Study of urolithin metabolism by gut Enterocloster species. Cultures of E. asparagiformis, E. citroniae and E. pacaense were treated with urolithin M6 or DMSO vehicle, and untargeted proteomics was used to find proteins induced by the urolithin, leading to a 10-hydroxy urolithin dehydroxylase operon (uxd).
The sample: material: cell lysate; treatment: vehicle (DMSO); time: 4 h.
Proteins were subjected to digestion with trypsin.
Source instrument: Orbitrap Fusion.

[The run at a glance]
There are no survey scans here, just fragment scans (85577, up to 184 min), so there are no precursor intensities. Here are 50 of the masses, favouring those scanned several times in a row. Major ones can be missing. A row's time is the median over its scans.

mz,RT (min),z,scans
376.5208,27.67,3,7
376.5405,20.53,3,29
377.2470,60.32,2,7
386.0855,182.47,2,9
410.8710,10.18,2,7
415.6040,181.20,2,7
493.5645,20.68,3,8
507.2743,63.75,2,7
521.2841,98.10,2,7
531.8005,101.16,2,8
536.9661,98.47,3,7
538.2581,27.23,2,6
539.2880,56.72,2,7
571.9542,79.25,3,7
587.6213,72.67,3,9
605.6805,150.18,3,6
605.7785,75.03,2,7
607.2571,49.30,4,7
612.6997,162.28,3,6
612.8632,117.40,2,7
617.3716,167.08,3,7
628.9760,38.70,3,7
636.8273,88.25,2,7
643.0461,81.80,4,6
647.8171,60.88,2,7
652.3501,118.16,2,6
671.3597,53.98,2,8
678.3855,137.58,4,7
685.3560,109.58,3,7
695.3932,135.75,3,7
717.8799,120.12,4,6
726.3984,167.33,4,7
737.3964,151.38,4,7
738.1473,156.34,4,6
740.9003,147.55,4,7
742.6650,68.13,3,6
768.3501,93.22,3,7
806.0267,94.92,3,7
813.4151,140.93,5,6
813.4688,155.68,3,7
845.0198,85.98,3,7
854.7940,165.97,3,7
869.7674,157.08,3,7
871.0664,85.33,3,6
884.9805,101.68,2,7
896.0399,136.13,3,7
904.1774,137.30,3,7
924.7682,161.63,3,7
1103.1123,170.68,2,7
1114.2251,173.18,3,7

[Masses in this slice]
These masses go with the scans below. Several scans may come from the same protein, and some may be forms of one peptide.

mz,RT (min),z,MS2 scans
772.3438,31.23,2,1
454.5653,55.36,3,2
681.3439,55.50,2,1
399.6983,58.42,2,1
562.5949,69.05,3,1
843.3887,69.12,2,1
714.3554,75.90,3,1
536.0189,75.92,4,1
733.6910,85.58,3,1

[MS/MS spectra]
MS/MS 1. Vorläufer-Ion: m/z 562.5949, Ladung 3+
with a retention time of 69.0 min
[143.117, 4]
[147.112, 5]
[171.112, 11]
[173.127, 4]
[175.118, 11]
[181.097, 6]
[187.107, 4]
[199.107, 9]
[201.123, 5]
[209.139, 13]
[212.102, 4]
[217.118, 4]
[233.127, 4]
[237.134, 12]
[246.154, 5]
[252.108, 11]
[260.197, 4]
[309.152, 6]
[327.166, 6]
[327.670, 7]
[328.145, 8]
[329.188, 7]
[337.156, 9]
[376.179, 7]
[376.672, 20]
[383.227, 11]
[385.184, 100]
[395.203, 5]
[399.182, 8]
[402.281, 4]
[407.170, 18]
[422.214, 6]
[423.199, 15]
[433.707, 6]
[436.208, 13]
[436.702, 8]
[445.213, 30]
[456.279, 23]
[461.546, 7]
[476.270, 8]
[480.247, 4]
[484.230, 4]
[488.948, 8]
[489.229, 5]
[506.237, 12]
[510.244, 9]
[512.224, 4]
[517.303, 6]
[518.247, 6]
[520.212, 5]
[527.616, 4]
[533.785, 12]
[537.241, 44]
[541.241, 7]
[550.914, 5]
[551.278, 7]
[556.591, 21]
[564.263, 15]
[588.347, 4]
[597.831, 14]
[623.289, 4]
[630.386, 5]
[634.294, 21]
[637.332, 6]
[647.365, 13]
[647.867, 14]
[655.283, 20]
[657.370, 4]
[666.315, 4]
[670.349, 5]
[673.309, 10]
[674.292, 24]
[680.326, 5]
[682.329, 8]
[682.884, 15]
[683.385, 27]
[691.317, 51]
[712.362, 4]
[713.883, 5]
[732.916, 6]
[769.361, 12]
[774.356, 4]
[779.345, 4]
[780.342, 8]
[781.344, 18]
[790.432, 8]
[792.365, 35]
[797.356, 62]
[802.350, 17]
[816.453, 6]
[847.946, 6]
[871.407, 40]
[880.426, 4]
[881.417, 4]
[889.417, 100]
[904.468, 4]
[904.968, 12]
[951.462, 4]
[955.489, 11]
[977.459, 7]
Matched peaks:
GL-CO internal: 143.117
GL internal: 171.112
y1+: 175.118
PT-H2O internal: 181.097
PT internal: 199.107
b4++: 212.102
y2+: 246.154
HN internal: 252.108
PTQ internal: 327.166
a4+: 395.203
b7++: 399.182
y3+: 407.170
GLHN internal: 422.214
b4+: 423.199
y8-H2O++: 436.208
y8-NH3++: 436.702
y8++: 445.213
b9-H2O++: 489.229
y4+: 506.237
HNPY internal: 512.224
b5-NH3+: 520.212
b5+: 537.241
precursor-H2O+++: 556.591
y11-H2O++: 623.289
b6+: 634.294
y6-NH3+: 674.292
y6+: 691.317
a7+: 769.361
y7-H2O+: 774.356
b7-H2O+: 779.345
y7+: 792.365
b7+: 797.356
y8-H2O+: 871.407
y8+: 889.417
Leading candidate: DGLHNPYPTQGVC[+58.0055]AR
Match confidence: 0.90
Protein: Flavin reductase (WMQ36_12380, A0ABV1D5U9, Enterocloster hominis)

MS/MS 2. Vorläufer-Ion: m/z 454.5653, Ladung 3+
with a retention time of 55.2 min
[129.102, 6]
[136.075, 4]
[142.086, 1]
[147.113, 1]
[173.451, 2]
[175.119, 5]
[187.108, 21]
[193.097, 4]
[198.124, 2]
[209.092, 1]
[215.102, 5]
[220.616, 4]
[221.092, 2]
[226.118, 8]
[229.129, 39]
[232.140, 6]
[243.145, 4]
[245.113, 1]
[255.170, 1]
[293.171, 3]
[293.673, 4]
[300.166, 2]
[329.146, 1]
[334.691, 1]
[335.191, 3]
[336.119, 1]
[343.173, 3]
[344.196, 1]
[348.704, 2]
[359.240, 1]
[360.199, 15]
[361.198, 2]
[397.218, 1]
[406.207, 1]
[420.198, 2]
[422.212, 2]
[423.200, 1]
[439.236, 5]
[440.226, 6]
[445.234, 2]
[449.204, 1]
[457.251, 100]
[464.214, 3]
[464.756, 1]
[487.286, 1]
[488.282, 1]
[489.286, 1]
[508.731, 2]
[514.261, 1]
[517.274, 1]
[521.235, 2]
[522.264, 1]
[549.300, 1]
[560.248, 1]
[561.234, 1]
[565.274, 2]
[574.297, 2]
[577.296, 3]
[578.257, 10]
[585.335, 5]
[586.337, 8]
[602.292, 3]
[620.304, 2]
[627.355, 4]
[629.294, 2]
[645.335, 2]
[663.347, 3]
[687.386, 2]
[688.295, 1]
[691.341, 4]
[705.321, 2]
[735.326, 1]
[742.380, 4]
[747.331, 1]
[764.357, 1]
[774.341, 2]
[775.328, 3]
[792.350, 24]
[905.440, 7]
Matched peaks:
Imm-Y: 136.075
y1+: 175.119
a2+: 187.108
PQ-CO internal: 198.124
b2+: 215.102
y4-NH3++: 220.616
PQ internal: 226.118
y4++: 229.129
y2+: 232.140
NK internal: 243.145
b3+: 329.146
YDG internal: 336.119
y3-NH3+: 343.173
y3+: 360.199
NKY internal: 406.207
y4-NH3+: 440.226
YDGL internal: 449.204
y4+: 457.251
KYDG internal: 464.214
y9++: 517.274
NKYD internal: 521.235
y10++: 574.297
b5-H2O+: 602.292
b5+: 620.304
y6+: 627.355
b6+: 735.326
y7+: 742.380
a7+: 764.357
b7-H2O+: 774.341
b7-NH3+: 775.328
b7+: 792.350
b8+: 905.440
Leading candidate: DVNKYDGLPQGR
Match confidence: 0.99
Protein: Flavin reductase (WMQ36_12380, A0ABV1D5U9, Enterocloster hominis)

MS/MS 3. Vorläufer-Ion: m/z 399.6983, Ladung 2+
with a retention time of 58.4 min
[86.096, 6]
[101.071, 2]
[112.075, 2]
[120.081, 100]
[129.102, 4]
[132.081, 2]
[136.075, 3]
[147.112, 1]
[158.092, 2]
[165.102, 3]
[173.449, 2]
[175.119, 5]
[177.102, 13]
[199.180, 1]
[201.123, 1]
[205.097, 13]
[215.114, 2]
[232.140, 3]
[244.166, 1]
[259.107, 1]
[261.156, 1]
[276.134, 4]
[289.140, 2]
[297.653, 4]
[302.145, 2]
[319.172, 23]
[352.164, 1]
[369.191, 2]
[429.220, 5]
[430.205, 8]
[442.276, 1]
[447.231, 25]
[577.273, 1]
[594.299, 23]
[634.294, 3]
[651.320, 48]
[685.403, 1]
Matched peaks:
Imm-Q: 101.071
Imm-F: 120.081
y1-NH3+: 158.092
y1+: 175.119
a2+: 177.102
b2+: 205.097
y2-NH3+: 215.114
y2+: 232.140
FQ internal: 276.134
y5-NH3++: 289.140
y5++: 297.653
y3-NH3+: 302.145
y3+: 319.172
b3+: 352.164
y4-H2O+: 429.220
y4-NH3+: 430.205
y4+: 447.231
y5-NH3+: 577.273
y5+: 594.299
y6-NH3+: 634.294
y6+: 651.320
Leading candidate: FGFQSGR
Match confidence: 0.99
Protein: Flavin reductase (WMQ36_12380, A0ABV1D5U9, Enterocloster hominis)

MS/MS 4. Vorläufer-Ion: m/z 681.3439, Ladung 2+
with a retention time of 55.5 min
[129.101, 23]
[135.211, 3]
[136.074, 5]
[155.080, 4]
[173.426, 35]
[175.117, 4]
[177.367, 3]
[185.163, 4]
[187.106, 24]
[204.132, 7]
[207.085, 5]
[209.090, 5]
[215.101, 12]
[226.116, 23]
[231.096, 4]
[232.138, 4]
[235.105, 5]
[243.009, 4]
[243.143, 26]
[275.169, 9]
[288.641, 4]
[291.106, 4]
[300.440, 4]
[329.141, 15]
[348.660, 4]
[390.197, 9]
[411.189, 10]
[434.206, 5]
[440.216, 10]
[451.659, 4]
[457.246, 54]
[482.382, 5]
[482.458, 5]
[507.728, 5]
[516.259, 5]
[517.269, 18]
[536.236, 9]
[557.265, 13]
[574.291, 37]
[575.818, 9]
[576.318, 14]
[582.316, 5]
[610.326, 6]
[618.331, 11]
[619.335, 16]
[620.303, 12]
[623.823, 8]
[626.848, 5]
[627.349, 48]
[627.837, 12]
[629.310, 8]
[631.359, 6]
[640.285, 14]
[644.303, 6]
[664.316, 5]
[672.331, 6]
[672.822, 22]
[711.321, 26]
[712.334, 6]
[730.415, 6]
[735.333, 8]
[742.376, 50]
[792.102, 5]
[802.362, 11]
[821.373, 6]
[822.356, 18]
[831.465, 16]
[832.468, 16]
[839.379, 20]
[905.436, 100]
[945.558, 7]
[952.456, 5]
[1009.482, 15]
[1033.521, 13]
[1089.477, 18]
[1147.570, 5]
The same neutral mass as scan 2, at another charge and at about the same time. Recurring here: that scan's b8+, y1+, y2+, y4+, y6+, y7+, y9++ and y10++.
Matched peaks:
Imm-Y: 136.074
y1+: 175.117
a2+: 187.106
b2+: 215.101
PQ internal: 226.116
y2+: 232.138
NK internal: 243.143
b3+: 329.141
b4-NH3+: 440.216
y4+: 457.246
y9++: 517.269
b10-NH3++: 557.265
y10++: 574.291
y6-NH3+: 610.326
b5+: 620.303
y11++: 623.823
y6+: 627.349
precursor-H2O++: 672.331
precursor-NH3++: 672.822
b6+: 735.333
y7+: 742.376
b8+: 905.436
y9+: 1033.521
y10+: 1147.570
Leading candidate: DVNKYDGLPQGR
Match confidence: 0.99
Protein: Flavin reductase (WMQ36_12380, A0ABV1D5U9, Enterocloster hominis)

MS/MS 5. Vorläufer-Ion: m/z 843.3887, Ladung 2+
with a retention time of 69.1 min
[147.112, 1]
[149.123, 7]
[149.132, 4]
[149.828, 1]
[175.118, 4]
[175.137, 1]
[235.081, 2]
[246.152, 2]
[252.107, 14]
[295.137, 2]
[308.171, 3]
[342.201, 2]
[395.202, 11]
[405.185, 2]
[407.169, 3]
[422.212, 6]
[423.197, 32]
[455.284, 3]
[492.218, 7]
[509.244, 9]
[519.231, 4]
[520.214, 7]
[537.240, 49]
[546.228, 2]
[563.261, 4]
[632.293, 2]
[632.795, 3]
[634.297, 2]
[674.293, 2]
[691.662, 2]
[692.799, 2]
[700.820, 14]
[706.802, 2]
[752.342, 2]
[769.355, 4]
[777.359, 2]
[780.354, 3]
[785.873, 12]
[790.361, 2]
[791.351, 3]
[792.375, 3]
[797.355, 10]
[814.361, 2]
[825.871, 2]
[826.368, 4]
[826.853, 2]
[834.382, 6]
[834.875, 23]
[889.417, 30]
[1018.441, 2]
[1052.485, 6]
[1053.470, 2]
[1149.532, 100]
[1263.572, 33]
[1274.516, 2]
The same neutral mass as scan 1, at another charge and at about the same time. Shared peaks include that scan's b4+, b5+, b6+, b7+, y1+, y2+, y3+ and y8+.
Matched peaks:
y1+: 175.118
y2+: 246.152
HN internal: 252.107
GLH internal: 308.171
a4+: 395.202
b4-H2O+: 405.185
y3+: 407.169
GLHN internal: 422.212
b4+: 423.197
a5+: 509.244
b5-H2O+: 519.231
b5-NH3+: 520.214
b5+: 537.240
y5-NH3+: 546.228
y5+: 563.261
y11++: 632.293
b6+: 634.297
y6-NH3+: 674.293
y12++: 700.820
y14-NH3++: 777.359
y14++: 785.873
b7+: 797.355
precursor-H2O++: 834.382
precursor-NH3++: 834.875
y8+: 889.417
y9+: 1052.485
y10+: 1149.532
y11+: 1263.572
Leading candidate: DGLHNPYPTQGVC[+58.0055]AR
Match confidence: 0.90
Protein: Flavin reductase (WMQ36_12380, A0ABV1D5U9, Enterocloster hominis)

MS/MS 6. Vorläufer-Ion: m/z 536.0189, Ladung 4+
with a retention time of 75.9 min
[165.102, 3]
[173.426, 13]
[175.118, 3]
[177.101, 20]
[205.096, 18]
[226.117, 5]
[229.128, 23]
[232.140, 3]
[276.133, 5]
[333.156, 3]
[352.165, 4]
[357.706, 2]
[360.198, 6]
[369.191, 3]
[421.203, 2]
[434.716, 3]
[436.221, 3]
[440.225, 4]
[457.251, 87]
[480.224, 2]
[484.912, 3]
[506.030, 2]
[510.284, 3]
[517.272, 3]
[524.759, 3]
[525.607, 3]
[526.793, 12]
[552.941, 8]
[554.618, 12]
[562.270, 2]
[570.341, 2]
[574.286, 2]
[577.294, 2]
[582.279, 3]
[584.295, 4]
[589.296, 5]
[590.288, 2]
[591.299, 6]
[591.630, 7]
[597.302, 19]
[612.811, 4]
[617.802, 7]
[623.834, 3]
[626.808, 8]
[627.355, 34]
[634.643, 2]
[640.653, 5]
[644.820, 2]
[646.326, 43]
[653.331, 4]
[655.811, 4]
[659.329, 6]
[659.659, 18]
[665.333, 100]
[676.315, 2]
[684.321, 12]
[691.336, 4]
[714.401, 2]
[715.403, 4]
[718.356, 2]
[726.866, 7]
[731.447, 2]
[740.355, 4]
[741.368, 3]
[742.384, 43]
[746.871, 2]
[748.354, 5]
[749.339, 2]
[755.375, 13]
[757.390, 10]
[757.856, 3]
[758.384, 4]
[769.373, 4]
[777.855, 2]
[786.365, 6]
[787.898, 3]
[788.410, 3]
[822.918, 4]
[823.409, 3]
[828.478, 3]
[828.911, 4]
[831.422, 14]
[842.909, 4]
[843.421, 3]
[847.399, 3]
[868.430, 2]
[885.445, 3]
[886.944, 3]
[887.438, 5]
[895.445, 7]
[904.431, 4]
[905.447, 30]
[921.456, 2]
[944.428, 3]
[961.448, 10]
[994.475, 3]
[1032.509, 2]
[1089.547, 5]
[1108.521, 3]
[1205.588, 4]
Relative to scan 2, the neutral mass is about 779.37 Da heavier. The peaks in common include that scan's y1+, y2+, y3+, y4+, y4++, y6+, y7+ and y9++. Moved by the same mass: scan 2's b2+ to 994.475 (b9+ here), b3+ to 1108.521 (b10+ here).
Matched peaks:
y1+: 175.118
a2+: 177.101
b2+: 205.096
PQ internal: 226.117
y4++: 229.128
y2+: 232.140
FQ internal: 276.133
GFQ internal: 333.156
b3+: 352.165
y3+: 360.198
y4-NH3+: 440.225
y4+: 457.251
b4+: 480.224
y9++: 517.272
y14+++: 525.607
y15+++: 554.618
b15+++: 562.270
y5+: 570.341
y16+++: 597.302
y11++: 623.834
y6+: 627.355
y17+++: 646.326
y18+++: 665.333
b12-H2O++: 691.336
y7+: 742.384
b13-NH3++: 749.339
b13++: 757.856
b14-NH3++: 777.855
b14++: 786.365
y14++: 787.898
y15-NH3++: 822.918
y15++: 831.422
b15++: 842.909
y16-NH3++: 886.944
y8-H2O+: 887.438
y16++: 895.445
y8+: 905.447
b9+: 994.475
b10+: 1108.521
Leading candidate: FGFQSGRDVNKYDGLPQGR
Match confidence: 0.99
Protein: Flavin reductase (WMQ36_12380, A0ABV1D5U9, Enterocloster hominis)

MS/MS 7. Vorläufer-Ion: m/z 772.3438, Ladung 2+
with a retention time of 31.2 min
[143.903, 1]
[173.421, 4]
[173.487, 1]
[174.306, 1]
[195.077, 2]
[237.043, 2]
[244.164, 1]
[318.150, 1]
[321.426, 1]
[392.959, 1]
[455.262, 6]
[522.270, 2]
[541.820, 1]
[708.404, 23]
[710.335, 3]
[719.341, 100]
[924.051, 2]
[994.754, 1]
Matched peaks: none
Leading candidate: none found

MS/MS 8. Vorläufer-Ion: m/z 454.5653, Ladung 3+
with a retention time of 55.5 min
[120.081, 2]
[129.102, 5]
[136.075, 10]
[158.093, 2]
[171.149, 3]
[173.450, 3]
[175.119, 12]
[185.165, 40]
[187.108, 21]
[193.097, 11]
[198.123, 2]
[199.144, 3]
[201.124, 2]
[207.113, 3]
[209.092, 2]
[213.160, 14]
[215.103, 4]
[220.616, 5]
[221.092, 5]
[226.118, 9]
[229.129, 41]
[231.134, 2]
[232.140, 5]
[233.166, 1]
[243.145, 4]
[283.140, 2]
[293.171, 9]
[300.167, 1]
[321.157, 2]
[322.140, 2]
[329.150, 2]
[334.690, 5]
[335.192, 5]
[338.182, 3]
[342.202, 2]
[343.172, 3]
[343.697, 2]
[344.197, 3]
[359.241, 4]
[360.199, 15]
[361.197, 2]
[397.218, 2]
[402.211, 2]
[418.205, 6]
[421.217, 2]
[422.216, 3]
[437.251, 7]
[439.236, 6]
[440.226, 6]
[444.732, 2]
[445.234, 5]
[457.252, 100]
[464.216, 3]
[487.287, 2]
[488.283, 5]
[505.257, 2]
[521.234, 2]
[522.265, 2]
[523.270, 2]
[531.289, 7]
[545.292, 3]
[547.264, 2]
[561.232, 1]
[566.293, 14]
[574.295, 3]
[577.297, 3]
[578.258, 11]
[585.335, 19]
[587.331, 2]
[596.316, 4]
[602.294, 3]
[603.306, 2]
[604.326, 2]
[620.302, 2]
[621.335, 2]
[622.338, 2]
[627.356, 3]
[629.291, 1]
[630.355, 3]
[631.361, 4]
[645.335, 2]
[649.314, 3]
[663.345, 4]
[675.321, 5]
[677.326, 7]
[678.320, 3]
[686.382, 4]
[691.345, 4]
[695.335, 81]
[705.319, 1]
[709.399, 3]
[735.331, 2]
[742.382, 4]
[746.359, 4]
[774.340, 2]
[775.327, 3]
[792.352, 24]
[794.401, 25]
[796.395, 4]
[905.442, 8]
Same precursor as scan 2 and at about the same time. Recurring here: that scan's y1+, y2+, y3+, y4+, y4++, y6+, y7+ and y10++.
Matched peaks:
Imm-Y: 136.075
y1-NH3+: 158.093
y1+: 175.119
a2+: 187.108
PQ-CO internal: 198.123
b2+: 215.103
y4-NH3++: 220.616
PQ internal: 226.118
y4++: 229.129
y2+: 232.140
NK internal: 243.145
PQG internal: 283.140
y3-NH3+: 343.172
y3+: 360.199
y4-NH3+: 440.226
y4+: 457.252
KYDG internal: 464.216
NKYD internal: 521.234
y10++: 574.295
b5-H2O+: 602.294
b5+: 620.302
y6+: 627.356
b6+: 735.331
y7+: 742.382
b7-H2O+: 774.340
b7-NH3+: 775.327
b7+: 792.352
b8+: 905.442
Leading candidate: DVNKYDGLPQGR
Match confidence: 0.99
Protein: Flavin reductase (WMQ36_12380, A0ABV1D5U9, Enterocloster hominis)

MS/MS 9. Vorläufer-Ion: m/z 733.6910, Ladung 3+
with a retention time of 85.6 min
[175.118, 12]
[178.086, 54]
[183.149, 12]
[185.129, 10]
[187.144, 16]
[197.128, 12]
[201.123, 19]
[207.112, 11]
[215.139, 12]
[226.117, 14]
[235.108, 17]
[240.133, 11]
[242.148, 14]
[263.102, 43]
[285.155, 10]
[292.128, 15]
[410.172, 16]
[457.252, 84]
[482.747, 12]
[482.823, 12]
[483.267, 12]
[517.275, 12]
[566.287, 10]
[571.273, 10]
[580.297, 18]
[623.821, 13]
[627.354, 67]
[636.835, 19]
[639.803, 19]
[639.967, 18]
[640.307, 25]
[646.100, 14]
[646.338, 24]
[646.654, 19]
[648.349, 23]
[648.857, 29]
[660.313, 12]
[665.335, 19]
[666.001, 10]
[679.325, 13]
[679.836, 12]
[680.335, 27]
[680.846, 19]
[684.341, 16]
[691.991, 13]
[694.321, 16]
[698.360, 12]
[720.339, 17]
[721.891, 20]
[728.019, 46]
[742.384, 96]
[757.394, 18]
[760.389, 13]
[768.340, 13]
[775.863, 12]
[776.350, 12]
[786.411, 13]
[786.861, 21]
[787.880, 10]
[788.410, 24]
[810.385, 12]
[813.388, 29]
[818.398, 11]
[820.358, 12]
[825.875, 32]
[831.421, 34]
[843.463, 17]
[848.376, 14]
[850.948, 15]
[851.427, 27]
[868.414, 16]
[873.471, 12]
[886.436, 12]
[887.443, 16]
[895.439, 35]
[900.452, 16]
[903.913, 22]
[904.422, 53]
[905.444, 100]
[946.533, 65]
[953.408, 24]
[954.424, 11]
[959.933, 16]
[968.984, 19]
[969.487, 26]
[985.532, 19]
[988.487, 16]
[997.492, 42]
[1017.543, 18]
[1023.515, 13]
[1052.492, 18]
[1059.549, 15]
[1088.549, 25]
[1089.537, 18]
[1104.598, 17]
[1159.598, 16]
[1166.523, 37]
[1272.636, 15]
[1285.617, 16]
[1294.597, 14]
Matched peaks: none
Leading candidate: no confident match

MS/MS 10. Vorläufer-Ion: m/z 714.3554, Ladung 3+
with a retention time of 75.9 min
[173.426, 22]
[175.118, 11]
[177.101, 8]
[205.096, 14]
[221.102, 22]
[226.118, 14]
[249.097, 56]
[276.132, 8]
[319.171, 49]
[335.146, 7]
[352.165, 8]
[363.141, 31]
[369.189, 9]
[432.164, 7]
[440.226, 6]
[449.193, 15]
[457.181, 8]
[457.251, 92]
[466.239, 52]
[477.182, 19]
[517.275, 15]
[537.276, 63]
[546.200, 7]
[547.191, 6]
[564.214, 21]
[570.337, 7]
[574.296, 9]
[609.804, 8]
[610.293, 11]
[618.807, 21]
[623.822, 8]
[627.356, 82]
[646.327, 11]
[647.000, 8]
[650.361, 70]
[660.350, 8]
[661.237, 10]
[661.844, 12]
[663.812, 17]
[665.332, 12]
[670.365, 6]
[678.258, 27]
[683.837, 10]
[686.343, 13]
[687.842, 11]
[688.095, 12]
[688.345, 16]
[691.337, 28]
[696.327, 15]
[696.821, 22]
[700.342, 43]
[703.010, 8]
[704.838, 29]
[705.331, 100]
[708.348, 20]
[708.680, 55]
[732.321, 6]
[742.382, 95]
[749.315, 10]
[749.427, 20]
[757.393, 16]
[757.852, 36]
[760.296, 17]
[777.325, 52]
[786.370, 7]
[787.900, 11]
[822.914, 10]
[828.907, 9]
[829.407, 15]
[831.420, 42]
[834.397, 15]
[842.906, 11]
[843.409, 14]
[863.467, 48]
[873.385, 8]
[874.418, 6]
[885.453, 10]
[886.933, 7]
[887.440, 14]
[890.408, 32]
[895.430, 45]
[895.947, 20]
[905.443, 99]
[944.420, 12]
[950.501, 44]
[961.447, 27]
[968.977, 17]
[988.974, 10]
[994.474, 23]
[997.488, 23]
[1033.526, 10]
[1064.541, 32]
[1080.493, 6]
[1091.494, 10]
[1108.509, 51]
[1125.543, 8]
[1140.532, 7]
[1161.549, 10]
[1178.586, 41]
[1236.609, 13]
The same neutral mass as scan 6, at another charge and at about the same time. The peaks in common include scan 6's y7+, y8+, y9++, y11++, y14++, y15++, y17+++ and y18+++.
Matched peaks:
y1+: 175.118
a2+: 177.101
b2+: 205.096
PQ internal: 226.118
FQ internal: 276.132
b3+: 352.165
y4-NH3+: 440.226
y4+: 457.251
y9++: 517.275
y5+: 570.337
y10++: 574.296
b11-H2O++: 609.804
b11-NH3++: 610.293
b11++: 618.807
y11++: 623.822
y6+: 627.356
y17+++: 646.327
y18+++: 665.332
b12-H2O++: 691.337
b12++: 700.342
precursor-H2O+++: 708.348
precursor-NH3+++: 708.680
y7+: 742.382
b13++: 757.852
b14++: 786.370
y14++: 787.900
y15-NH3++: 822.914
y15++: 831.420
b15-NH3++: 834.397
b15++: 842.906
b15++ isotope: 843.409
y16-NH3++: 886.933
y8-H2O+: 887.440
y8+: 905.443
y17++: 968.977
y18-NH3++: 988.974
b9+: 994.474
y18++: 997.488
y9+: 1033.526
b10-NH3+: 1091.494
b10+: 1108.509
b11+: 1236.609
Leading candidate: FGFQSGRDVNKYDGLPQGR
Match confidence: 0.99
Protein: Flavin reductase (WMQ36_12380, A0ABV1D5U9, Enterocloster hominis)

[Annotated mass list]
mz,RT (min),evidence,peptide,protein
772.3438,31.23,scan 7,unknown,-
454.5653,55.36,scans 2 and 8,DVNKYDGLPQGR,Flavin reductase (A0ABV1D5U9)
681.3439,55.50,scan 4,DVNKYDGLPQGR,Flavin reductase (A0ABV1D5U9)
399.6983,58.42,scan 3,FGFQSGR,Flavin reductase (A0ABV1D5U9)
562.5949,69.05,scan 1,DGLHNPYPTQGVC[+58.0055]AR,Flavin reductase (A0ABV1D5U9)
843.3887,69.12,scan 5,DGLHNPYPTQGVC[+58.0055]AR,Flavin reductase (A0ABV1D5U9)
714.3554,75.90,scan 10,FGFQSGRDVNKYDGLPQGR,Flavin reductase (A0ABV1D5U9)
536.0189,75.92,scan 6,FGFQSGRDVNKYDGLPQGR,Flavin reductase (A0ABV1D5U9)
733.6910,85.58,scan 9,unknown,-

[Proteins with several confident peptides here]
- Scans 1, 2, 3, 4, 5, 6, 8 and 10: 4 peptides of Flavin reductase (WMQ36_12380, A0ABV1D5U9, Enterocloster hominis). These scans cover residues 79-112 of its 209 residues.